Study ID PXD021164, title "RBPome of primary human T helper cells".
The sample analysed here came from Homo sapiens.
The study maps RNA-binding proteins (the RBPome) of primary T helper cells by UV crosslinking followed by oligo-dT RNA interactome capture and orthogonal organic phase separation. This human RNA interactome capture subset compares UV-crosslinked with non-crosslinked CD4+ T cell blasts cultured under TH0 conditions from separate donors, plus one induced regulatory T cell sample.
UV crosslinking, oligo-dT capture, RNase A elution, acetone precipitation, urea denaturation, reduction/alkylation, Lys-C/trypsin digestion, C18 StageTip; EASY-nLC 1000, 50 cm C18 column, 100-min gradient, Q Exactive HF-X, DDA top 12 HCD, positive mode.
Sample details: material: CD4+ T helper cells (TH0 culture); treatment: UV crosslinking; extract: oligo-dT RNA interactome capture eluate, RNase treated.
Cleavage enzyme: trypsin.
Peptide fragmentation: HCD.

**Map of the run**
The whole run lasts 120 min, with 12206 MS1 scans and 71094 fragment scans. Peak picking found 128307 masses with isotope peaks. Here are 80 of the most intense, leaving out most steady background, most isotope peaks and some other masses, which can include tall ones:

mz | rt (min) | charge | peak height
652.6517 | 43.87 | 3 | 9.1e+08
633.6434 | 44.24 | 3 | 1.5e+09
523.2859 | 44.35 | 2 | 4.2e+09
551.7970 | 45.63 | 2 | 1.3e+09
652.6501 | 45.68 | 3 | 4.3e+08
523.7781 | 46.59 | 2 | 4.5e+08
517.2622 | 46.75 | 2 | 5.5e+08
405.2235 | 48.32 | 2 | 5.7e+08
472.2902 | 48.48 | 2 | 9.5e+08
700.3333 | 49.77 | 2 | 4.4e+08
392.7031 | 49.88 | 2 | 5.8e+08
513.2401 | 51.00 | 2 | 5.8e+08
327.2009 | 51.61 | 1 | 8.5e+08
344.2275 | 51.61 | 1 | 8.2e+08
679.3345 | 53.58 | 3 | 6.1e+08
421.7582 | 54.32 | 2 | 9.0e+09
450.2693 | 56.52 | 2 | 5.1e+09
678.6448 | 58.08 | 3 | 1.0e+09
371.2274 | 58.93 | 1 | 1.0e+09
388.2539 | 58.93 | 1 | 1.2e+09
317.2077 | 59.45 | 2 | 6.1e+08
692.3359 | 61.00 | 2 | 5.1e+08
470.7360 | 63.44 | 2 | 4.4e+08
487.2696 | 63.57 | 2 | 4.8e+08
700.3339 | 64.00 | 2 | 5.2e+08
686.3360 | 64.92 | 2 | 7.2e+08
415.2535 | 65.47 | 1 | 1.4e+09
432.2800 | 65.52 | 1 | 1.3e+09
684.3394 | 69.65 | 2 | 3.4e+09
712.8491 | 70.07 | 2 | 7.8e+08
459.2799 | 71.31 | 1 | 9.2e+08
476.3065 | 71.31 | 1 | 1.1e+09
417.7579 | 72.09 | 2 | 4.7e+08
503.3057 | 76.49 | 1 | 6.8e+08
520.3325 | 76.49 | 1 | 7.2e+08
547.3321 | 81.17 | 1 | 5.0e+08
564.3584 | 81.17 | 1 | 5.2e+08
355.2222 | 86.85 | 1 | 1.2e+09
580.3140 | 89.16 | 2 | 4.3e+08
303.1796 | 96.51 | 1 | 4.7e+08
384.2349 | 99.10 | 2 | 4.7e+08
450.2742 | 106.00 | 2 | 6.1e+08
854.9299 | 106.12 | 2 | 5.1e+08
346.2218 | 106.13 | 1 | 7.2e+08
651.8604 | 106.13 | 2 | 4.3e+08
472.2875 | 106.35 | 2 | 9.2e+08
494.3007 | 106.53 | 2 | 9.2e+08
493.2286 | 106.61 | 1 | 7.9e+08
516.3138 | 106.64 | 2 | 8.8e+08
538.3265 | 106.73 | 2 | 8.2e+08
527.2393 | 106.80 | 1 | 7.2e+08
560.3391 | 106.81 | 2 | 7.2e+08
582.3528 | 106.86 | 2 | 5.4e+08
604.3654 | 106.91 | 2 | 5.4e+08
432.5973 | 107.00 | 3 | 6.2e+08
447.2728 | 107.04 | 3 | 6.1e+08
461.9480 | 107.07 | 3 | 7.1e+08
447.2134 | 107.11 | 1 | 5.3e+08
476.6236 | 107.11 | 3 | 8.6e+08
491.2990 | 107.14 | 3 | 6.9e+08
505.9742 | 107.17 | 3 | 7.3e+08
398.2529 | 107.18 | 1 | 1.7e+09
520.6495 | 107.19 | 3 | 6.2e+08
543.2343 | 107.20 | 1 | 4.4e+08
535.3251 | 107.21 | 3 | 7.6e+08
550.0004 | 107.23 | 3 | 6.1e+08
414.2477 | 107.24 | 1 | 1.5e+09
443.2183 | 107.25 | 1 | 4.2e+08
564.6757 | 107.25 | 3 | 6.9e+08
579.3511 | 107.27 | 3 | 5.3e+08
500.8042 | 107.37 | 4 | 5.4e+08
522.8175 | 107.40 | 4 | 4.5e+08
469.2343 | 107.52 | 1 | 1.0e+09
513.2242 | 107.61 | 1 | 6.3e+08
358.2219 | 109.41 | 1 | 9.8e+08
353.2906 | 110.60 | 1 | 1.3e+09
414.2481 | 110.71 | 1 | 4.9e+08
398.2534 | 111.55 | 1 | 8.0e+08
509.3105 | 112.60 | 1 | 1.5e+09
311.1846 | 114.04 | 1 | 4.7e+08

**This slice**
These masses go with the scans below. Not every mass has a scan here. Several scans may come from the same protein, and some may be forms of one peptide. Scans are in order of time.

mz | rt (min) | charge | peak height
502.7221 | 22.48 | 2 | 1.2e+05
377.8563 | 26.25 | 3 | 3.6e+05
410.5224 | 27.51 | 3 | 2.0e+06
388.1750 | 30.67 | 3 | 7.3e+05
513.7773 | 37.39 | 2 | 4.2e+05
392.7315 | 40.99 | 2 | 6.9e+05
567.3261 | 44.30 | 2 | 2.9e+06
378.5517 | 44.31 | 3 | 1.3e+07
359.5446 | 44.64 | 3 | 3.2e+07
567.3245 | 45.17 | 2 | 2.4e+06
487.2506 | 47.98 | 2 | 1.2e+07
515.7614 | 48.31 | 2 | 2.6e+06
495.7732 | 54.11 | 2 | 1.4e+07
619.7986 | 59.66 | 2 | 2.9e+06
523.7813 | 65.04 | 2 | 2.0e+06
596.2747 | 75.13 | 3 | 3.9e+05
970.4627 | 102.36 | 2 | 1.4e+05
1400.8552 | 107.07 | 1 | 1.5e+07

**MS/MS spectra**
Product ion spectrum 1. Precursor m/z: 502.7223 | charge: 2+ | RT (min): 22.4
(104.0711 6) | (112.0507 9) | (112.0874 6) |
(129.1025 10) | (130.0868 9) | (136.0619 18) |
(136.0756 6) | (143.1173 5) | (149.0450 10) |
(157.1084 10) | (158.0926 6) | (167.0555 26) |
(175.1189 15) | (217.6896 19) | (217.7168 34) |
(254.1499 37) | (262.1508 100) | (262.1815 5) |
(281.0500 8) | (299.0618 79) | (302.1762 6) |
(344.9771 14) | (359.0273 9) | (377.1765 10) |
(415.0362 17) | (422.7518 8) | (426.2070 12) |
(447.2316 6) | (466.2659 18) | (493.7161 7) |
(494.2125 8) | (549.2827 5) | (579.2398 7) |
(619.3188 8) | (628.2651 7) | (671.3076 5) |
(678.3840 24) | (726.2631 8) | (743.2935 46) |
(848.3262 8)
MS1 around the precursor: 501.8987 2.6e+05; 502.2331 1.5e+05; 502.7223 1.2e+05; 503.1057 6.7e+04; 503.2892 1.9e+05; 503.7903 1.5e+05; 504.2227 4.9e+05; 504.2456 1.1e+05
Fragment assignments:
R-NH3 immonium 112.0874
y1-H2O 157.1084
y1-NH3 158.0926
y1 175.1189
y2 262.1508
y3 377.1765
b4 426.2070
precursor-H2O++ 493.7161
precursor-NH3++ 494.2125
y5 579.2398
b6 628.2651
b7-NH3 726.2631
b7 743.2935
y8 848.3262
Plausible peptides:
1) RPGDSDDSR (prob. 99%)
From: Heterogeneous nuclear ribonucleoprotein L (HNRNPL, P14866)

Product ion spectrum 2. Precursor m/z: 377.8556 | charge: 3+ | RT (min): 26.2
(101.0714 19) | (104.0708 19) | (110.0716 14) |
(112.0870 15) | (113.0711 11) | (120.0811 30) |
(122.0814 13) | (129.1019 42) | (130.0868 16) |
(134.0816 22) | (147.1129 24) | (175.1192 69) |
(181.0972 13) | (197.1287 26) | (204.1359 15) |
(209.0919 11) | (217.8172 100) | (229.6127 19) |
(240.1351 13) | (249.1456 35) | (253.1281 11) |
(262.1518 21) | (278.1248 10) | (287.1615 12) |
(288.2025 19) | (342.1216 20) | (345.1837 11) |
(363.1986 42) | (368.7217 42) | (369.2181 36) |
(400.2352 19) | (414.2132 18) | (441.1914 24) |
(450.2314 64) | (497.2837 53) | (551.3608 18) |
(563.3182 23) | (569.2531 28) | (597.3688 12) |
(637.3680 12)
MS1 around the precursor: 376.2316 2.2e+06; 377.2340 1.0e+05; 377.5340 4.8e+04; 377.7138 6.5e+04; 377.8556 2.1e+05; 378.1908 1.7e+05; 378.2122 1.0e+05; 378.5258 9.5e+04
Fragment assignments:
Q immonium 101.0714
H immonium 110.0716
R-NH3 immonium 112.0870
y1 175.1192
y2 262.1518
b2-CH4SO 278.1248
b2 342.1216
y3-H2O 345.1837
y3 363.1986
b3 441.1914
y4 450.2314
y5 563.3182
b4 569.2531
Plausible peptides:
1) M(+15.99)H(+57.02)VQLSTSR (prob. 55%)
2) (+57.02)-M(+15.99)HVQLSTSR (prob. 15%)
The fragments leave the site open.
From: RNA-binding protein 4 (RBM4, Q9BWF3) (or a close relative), if the peptide is right

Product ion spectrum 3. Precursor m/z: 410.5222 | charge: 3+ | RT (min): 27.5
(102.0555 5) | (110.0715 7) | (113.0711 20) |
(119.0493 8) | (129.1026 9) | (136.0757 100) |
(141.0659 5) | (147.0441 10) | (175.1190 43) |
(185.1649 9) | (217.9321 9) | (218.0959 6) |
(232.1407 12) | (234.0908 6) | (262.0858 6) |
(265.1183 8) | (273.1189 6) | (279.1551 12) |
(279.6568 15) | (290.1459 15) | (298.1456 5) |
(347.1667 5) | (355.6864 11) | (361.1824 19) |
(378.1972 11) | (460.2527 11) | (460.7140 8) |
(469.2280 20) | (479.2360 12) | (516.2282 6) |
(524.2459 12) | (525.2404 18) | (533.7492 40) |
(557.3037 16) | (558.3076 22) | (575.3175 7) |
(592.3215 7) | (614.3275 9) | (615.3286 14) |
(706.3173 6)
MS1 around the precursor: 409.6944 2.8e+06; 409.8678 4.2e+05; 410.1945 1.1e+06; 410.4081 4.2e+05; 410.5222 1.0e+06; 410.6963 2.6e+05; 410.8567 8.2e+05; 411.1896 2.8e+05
Fragment assignments:
E immonium 102.0555
Y immonium 136.0757
y1 175.1190
a2 265.1183
y2-NH3 273.1189
y2 290.1459
y3 361.1824
y7-NH3++ 460.7140
y7++ 469.2280
y4 524.2459
y8-NH3++ 525.2404
y8++ 533.7492
b5 706.3173
Plausible peptides:
1) YEREQYADR (prob. 99%)
From: RNA-binding protein 4 (RBM4, Q9BWF3)

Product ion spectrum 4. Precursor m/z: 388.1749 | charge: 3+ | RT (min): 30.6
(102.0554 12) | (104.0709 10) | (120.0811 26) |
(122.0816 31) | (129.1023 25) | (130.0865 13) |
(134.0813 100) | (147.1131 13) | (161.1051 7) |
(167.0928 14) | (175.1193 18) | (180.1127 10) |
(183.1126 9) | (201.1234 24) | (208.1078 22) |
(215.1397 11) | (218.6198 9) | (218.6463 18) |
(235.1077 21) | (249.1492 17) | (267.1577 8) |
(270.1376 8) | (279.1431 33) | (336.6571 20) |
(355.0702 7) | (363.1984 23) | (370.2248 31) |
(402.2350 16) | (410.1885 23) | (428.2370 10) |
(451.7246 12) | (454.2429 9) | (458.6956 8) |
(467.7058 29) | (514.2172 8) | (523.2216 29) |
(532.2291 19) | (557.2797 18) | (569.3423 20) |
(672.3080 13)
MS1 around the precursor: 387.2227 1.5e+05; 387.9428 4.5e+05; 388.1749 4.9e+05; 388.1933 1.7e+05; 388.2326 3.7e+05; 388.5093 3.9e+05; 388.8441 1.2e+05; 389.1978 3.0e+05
Fragment assignments:
E immonium 102.0554
F immonium 120.0811
y1 175.1193
a2 201.1234
y4-H2O++ 270.1376
y4++ 279.1431
y5++ 336.6571
y3 363.1984
y6++ 410.1885
y7-H2O++ 458.6956
y7++ 467.7058
y8-H2O++ 523.2216
y8++ 532.2291
y4 557.2797
y5 672.3080
Plausible peptides:
1) VEDFDH(+57.02)TSR (prob. 90%)
From: OTU domain-containing protein 4 (OTUD4, Q01804)

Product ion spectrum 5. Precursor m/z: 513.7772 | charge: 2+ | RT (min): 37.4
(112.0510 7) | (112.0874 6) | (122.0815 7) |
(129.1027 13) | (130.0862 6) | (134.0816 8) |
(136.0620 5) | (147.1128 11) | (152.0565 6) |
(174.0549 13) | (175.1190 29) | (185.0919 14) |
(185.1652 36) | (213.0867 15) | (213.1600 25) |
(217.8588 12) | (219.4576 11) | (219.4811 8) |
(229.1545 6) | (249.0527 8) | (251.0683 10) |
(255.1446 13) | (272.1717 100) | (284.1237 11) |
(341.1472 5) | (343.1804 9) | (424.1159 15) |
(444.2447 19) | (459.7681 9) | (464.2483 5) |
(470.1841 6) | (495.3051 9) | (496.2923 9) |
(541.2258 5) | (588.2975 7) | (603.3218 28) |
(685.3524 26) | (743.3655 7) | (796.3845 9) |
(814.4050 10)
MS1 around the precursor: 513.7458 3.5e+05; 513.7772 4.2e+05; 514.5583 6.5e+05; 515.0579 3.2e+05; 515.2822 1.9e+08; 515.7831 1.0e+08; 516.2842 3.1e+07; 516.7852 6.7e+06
Fragment assignments:
y1-H2O 129.1027
y1-NH3 130.0862
y1 147.1128
a2 185.1652
b2 213.1600
y7++ 343.1804
y4 444.2447
y6 588.2975
y7 685.3524
y8-H2O 796.3845
y8 814.4050
Plausible peptides:
1) LVEPGSPAEK (prob. 90%)
From: Na(+)/H(+) exchange regulatory cofactor NHE-RF1 (NHERF1, O14745)
Another precursor seems to contribute: DPAGEAVDPR [z=2] - y1 175.1190, b2 213.0867, y2 272.1717, b3 284.1237, b4 341.1472, b6 541.2258, y7 743.3655

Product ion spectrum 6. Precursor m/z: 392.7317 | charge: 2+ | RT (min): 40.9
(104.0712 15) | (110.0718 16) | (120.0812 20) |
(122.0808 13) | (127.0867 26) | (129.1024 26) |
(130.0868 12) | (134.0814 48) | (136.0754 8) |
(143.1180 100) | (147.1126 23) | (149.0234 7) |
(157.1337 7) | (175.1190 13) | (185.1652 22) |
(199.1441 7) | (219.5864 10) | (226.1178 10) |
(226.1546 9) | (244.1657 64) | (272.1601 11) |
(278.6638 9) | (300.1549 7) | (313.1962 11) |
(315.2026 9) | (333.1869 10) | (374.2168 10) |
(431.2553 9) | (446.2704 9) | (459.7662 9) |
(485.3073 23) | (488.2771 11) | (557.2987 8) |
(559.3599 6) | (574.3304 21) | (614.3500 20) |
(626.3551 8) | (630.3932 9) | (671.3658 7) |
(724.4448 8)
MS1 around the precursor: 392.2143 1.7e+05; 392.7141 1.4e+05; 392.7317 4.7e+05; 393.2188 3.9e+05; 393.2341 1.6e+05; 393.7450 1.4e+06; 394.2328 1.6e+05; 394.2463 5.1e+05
Fragment assignments:
y1-H2O 129.1024
y1-NH3 130.0868
a1 143.1180
y1 147.1126
y2-H2O 226.1546
y2 244.1657
a2 272.1601
b2 300.1549
y3 315.2026
y5 485.3073
y6 614.3500
Plausible peptides:
1) (+57.02)-IEGLAPK (prob. 70%)
From: Mitochondrial import receptor subunit TOM5 homolog (TOMM5, Q8N4H5), if the peptide is right

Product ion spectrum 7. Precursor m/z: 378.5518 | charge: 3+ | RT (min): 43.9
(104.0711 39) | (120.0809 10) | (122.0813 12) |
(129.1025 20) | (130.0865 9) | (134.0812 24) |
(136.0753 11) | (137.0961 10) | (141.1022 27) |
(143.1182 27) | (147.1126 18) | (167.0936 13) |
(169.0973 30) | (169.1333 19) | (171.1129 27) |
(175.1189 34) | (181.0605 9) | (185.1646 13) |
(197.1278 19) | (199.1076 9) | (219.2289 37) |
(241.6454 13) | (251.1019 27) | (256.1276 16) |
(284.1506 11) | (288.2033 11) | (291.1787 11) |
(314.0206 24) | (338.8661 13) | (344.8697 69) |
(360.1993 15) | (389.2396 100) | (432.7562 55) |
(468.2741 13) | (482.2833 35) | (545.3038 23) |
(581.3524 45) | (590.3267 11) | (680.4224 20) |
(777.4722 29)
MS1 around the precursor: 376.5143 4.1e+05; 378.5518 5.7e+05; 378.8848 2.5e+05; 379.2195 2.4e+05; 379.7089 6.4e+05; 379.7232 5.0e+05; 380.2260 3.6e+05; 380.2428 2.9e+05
Fragment assignments:
int(PA-CO) 141.1022
int(PA) 169.0973
int(PV-CO) 169.1333
a2 171.1129
y1 175.1189
int(PV) 197.1278
b2 199.1076
y3++ 241.6454
int(PAS) 256.1276
y2 288.2033
y4++ 291.1787
y9+++ 344.8697
y6++ 389.2396
y7++ 432.7562
y8++ 468.2741
y3 482.2833
y4 581.3524
y5 680.4224
y6 777.4722
Plausible peptides:
1) TPASPVVH(+57.02)IR (prob. 90%)
From: Heterogeneous nuclear ribonucleoprotein L (HNRNPL, P14866)

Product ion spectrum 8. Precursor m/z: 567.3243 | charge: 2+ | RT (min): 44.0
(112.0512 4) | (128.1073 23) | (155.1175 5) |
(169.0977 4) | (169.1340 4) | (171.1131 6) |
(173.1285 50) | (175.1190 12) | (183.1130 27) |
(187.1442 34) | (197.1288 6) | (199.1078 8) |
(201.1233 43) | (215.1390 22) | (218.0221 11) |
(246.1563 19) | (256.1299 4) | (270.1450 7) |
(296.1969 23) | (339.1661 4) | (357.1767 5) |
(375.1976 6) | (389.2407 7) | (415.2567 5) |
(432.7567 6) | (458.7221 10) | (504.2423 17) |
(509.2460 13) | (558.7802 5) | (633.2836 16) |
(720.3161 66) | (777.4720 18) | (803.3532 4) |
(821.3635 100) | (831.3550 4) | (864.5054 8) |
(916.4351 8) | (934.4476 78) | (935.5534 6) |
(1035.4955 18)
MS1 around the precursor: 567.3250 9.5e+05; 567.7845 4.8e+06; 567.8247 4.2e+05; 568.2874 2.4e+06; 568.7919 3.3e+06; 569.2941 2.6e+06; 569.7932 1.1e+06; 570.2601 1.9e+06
Fragment assignments:
a2 171.1131
y1 175.1190
b2 199.1078
b3 270.1450
b4-H2O 339.1661
b4 357.1767
y6++ 389.2407
y7++ 432.7567
y6 777.4720
y7 864.5054
Plausible peptides:
1) TPASPVVH(+57.02)IR (prob. 35%)
From: Heterogeneous nuclear ribonucleoprotein L (HNRNPL, P14866), if the peptide is right

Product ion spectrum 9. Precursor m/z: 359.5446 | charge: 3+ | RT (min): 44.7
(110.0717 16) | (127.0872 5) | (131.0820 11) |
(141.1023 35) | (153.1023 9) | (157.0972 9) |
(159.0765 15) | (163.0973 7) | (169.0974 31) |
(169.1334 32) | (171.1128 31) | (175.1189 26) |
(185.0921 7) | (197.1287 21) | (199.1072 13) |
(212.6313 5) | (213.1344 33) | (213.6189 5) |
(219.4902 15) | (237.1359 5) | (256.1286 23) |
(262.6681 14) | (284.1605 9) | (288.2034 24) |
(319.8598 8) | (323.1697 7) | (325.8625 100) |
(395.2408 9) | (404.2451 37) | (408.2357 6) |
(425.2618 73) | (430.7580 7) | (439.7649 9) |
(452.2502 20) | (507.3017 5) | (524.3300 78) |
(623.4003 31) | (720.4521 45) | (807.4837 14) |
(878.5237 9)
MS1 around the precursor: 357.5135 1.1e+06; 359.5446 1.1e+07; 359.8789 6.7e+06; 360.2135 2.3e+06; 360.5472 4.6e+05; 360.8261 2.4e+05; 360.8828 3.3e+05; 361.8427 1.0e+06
Relative to scan 7, this peptide measures about 57.02 Da lighter. Recurring here: that scan's b2, y1 and y2. Moved by the same mass, divided by the ion's charge: that scan's y3 to 425.2618, y3++ to 213.1344, y4 to 524.3300, y4++ to 262.6681, y5 to 623.4003.
Fragment assignments:
H immonium 110.0717
int(AS-CO) 131.0820
int(PA-CO) 141.1023
int(SP-CO) 157.0972
int(AS) 159.0765
int(PA) 169.0974
int(PV-CO) 169.1334
a2 171.1128
y1 175.1189
int(SP) 185.0921
int(PV) 197.1287
b2 199.1072
y3++ 213.1344
int(VH) 237.1359
int(PAS) 256.1286
y4++ 262.6681
int(SPV) 284.1605
y2 288.2034
y9+++ 325.8625
y7-H2O++ 395.2408
y7++ 404.2451
y3-NH3 408.2357
y3 425.2618
y8-H2O++ 430.7580
y8++ 439.7649
int(PASPV) 452.2502
y4-NH3 507.3017
y4 524.3300
y5 623.4003
y6 720.4521
y7 807.4837
y8 878.5237
Plausible peptides:
1) TPASPVVHIR (prob. 99%)
From: Heterogeneous nuclear ribonucleoprotein L (HNRNPL, P14866)

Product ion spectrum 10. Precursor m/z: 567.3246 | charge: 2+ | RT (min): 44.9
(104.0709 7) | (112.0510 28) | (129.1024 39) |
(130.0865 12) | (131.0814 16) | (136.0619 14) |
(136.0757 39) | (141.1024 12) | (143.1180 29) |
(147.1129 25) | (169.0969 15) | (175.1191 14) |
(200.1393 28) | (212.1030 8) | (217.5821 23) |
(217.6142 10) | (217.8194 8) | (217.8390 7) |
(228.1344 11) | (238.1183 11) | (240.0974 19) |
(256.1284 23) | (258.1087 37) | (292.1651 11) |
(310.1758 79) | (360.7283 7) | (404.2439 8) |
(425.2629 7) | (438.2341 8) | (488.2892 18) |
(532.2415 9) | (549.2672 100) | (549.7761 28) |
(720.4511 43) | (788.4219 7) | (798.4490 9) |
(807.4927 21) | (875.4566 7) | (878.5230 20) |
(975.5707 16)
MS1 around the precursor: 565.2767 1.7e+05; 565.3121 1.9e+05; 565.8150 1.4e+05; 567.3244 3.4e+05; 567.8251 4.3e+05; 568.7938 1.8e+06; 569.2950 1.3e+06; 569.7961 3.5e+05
Compared with scan 9, the neutral mass is about 57.02 Da heavier. Recurring here: that scan's y1, y3, y6, y7, y7++ and y8. Shifted by that mass: that scan's b2 to 256.1284.
Fragment assignments:
a1 131.0814
y1 175.1191
a2 228.1344
b2-H2O 238.1183
b2 256.1284
y6++ 360.7283
y7++ 404.2439
y3 425.2629
y9++ 488.2892
y6 720.4511
y7 807.4927
y8 878.5230
y9 975.5707
Plausible peptides:
1) (+57.02)-TPASPVVHIR (prob. 80%)
From: Heterogeneous nuclear ribonucleoprotein L (HNRNPL, P14866), if the peptide is right

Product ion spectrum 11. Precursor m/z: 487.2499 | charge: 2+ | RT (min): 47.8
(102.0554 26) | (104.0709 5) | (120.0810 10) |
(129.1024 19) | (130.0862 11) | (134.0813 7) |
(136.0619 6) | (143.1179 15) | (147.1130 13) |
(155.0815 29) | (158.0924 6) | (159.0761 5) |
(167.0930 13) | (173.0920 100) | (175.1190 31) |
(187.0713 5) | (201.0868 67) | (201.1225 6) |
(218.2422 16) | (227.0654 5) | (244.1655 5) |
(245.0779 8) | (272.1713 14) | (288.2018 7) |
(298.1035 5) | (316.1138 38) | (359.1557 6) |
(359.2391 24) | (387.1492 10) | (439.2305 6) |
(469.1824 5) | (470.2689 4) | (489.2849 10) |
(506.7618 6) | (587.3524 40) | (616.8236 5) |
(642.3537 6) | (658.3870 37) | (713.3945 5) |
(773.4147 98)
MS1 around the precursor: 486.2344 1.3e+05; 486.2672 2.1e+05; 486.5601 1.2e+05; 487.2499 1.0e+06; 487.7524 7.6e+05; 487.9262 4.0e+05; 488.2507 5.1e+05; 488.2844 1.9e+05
Fragment assignments:
E immonium 102.0554
y1-NH3 158.0924
int(DA-CO) 159.0761
a2 173.0920
y1 175.1190
int(DA) 187.0713
b2 201.0868
int(ED-H2O) 227.0654
int(ED) 245.0779
y2 288.2018
b3-H2O 298.1035
b3 316.1138
a4 359.1557
y3 359.2391
b4 387.1492
y4-H2O 470.2689
y5 587.3524
y6 658.3870
y7 773.4147
Plausible peptides:
1) AEDAVEAIR (prob. 99%)
From: RNA-binding protein 4 (RBM4, Q9BWF3) (or a close relative)

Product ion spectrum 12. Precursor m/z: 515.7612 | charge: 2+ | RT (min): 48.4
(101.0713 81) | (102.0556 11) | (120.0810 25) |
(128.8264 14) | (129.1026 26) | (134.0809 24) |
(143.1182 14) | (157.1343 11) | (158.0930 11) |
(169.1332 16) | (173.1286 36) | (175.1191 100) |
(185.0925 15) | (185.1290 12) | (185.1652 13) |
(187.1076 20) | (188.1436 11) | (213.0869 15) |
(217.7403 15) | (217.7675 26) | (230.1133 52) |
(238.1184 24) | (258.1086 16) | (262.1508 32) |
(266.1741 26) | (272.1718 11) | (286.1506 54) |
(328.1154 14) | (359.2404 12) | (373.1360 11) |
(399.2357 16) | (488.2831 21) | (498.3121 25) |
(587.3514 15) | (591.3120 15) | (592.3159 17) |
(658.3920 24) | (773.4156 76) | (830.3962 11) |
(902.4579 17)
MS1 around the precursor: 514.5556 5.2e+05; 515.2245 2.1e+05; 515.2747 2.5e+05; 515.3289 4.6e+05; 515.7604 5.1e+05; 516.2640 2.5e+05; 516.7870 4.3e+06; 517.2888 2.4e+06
Against scan 11, the neutral mass is about 57.02 Da heavier. The peaks in common include that scan's y1, y3, y5, y6 and y7. Shifted by that mass: scan 11's b2 to 258.1086, b3 to 373.1360.
Fragment assignments:
a1 101.0713
E immonium 102.0556
int(AI-CO) 157.1343
y1-NH3 158.0930
y1 175.1191
int(AI) 185.1290
a2 230.1133
b2 258.1086
y3 359.2404
b3 373.1360
y4 488.2831
y5 587.3514
y6 658.3920
y7 773.4156
y8 902.4579
Plausible peptides:
1) (+57.02)-AEDAVEAIR (prob. 70%)
2) AE(+57.02)DAVEAIR (prob. 15%)
The fragments leave the site open.
From: RNA-binding protein 4 (RBM4, Q9BWF3) (or a close relative), if the peptide is right

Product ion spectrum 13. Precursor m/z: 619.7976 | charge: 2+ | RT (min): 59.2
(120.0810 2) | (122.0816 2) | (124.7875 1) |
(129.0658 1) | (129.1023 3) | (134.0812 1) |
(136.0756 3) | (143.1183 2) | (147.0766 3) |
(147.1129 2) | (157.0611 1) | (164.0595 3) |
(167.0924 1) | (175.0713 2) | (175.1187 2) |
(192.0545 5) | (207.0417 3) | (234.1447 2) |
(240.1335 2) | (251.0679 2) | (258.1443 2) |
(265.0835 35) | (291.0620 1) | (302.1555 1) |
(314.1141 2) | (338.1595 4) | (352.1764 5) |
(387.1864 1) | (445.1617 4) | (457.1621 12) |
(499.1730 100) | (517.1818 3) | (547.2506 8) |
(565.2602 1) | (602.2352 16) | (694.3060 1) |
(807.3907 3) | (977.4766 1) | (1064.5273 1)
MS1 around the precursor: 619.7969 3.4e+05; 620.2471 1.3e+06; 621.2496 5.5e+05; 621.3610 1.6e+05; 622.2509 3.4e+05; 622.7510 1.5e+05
Fragment assignments:
y1-H2O 129.1023
a2 147.0766
y1 147.1129
b2-H2O 157.0611
b2 175.0713
y2 234.1447
y4-H2O 547.2506
y4 565.2602
y5 694.3060
y6 807.3907
y9 1064.5273
Plausible peptides:
1) SSSGLLEW(+15.99)ESK (prob. 40%)
From: Heterogeneous nuclear ribonucleoprotein L (HNRNPL, P14866), if the peptide is right

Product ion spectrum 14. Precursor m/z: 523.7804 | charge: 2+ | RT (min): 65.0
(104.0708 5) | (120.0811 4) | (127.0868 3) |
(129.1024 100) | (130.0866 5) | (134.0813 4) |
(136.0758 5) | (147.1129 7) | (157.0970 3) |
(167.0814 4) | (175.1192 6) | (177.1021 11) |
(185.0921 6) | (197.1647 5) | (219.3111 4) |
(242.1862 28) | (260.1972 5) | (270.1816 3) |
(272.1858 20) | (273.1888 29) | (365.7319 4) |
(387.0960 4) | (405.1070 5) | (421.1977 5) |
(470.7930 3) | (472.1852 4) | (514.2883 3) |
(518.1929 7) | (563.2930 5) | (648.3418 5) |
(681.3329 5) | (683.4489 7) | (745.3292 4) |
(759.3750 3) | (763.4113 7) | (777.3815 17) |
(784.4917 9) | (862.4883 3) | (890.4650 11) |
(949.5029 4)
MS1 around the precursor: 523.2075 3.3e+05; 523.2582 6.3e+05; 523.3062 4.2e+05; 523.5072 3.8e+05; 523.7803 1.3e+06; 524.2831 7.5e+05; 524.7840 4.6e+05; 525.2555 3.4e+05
Fragment assignments:
a1 129.1024
y1-NH3 130.0866
y1 147.1129
b1 157.0970
a2 242.1862
y2 260.1972
b2 270.1816
int(EC(+57.02)D-H2O) 387.0960
int(EC(+57.02)D) 405.1070
int(LEC(+57.02)D) 518.1929
y5 648.3418
y6-H2O 759.3750
y6 777.3815
y7 890.4650
Plausible peptides:
1) (+57.02)-VLEC(+57.02)DIIK (prob. 90%)
From: RNA-binding protein 4 (RBM4, Q9BWF3) (or a close relative)

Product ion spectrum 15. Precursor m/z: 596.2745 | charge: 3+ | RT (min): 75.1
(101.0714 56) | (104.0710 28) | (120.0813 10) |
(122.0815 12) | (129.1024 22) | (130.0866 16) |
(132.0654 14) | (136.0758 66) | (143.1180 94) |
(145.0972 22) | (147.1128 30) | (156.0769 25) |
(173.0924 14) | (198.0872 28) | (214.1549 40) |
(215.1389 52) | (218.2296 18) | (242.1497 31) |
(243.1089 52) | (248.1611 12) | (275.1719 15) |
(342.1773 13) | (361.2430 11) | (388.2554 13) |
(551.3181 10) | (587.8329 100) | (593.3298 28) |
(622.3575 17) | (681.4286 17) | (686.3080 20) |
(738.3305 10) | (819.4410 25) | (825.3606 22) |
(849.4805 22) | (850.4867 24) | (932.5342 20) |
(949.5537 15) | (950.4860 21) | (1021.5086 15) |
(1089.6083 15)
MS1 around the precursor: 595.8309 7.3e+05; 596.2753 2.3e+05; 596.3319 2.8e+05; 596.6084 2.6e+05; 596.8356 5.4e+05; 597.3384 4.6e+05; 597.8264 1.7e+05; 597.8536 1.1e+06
Fragment assignments:
a1 101.0714
y1-H2O 129.1024
y1-NH3 130.0866
Y immonium 136.0758
y1 147.1128
b2-H2O 198.0872
int(NGA) 243.1089
y3 361.2430
b7 686.3080
y6 738.3305
y7 825.3606
Plausible peptides:
1) (+57.02)-ASLNGADIYSGC(+57.02)C(+57.02)TLK (prob. 35%)
From: Heterogeneous nuclear ribonucleoprotein L (HNRNPL, P14866), if the peptide is right

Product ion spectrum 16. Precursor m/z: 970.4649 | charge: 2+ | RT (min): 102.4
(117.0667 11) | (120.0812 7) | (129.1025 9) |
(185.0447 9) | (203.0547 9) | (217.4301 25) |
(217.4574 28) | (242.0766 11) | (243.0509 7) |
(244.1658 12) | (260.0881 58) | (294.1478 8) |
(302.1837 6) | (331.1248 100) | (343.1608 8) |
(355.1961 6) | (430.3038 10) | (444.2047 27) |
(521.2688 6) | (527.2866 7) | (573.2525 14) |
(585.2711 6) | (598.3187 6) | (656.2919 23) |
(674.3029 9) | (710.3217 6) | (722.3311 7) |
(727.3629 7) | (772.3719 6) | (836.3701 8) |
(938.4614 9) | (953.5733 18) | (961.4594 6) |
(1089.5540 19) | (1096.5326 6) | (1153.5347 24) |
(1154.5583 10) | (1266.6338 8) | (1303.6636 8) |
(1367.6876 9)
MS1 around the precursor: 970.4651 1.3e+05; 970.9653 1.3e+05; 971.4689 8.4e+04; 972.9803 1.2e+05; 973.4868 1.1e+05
Fragment assignments:
a1 117.0667
F immonium 120.0812
y1-H2O 129.1025
b2-H2O 242.0766
b2 260.0881
y2 294.1478
b3 331.1248
b4 444.2047
y4-CH4SO 521.2688
b5 573.2525
y4 585.2711
b6-H2O 656.2919
b6 674.3029
y5 722.3311
y6-CH4SO 772.3719
y6 836.3701
precursor-CH4SO++ 938.4614
precursor-H2O++ 961.4594
y9-CH4SO 1089.5540
y8 1096.5326
y9 1153.5347
y10 1266.6338
y11 1367.6876
Plausible peptides:
1) (+57.02)-SDALETLGFLNHYQM(+15.99)K (prob. 70%)
From: Heterogeneous nuclear ribonucleoprotein L (HNRNPL, P14866), if the peptide is right

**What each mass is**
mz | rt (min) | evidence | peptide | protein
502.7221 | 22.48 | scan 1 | RPGDSDDSR | HNRNPL
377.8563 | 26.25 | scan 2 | M(+15.99)H(+57.02)VQLSTSR (uncertain) | RBM4 (or a close relative), if the peptide is right
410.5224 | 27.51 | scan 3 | YEREQYADR | RBM4
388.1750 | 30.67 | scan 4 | VEDFDH(+57.02)TSR | OTUD4
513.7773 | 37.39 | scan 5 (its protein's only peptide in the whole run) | LVEPGSPAEK | NHERF1 (rests on one peptide)
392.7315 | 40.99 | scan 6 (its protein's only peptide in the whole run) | (+57.02)-IEGLAPK (uncertain) | TOMM5, if the peptide is right (rests on one peptide)
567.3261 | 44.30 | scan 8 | TPASPVVH(+57.02)IR (only a guess) | HNRNPL, if the peptide is right
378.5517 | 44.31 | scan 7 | TPASPVVH(+57.02)IR | HNRNPL
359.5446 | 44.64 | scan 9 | TPASPVVHIR | HNRNPL
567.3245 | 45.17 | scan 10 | (+57.02)-TPASPVVHIR (uncertain) | HNRNPL, if the peptide is right
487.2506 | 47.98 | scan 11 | AEDAVEAIR | RBM4 (or a close relative)
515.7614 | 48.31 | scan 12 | (+57.02)-AEDAVEAIR (uncertain) | RBM4 (or a close relative), if the peptide is right
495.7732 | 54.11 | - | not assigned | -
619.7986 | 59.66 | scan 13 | SSSGLLEW(+15.99)ESK (only a guess) | HNRNPL, if the peptide is right
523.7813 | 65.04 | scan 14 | (+57.02)-VLEC(+57.02)DIIK | RBM4 (or a close relative)
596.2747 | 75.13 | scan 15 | (+57.02)-ASLNGADIYSGC(+57.02)C(+57.02)TLK (only a guess) | HNRNPL, if the peptide is right
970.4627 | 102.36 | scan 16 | (+57.02)-SDALETLGFLNHYQM(+15.99)K (uncertain) | HNRNPL, if the peptide is right
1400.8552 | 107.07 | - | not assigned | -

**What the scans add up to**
- Scans 1, 7 and 9: 2 peptides of Heterogeneous nuclear ribonucleoprotein L (HNRNPL, P14866). These scans cover residues 98-107 and 181-189 of its 589 residues. Scans 8, 10, 13, 15 and 16 may belong here too.
- Scans 3, 11 and 14: 3 peptides of RNA-binding protein 4 (RBM4, Q9BWF3). These scans cover residues 28-35, 121-129 and 350-358 of its 364 residues. 2 of the peptides could also come from a close relative. Scans 2 and 12 may belong here too.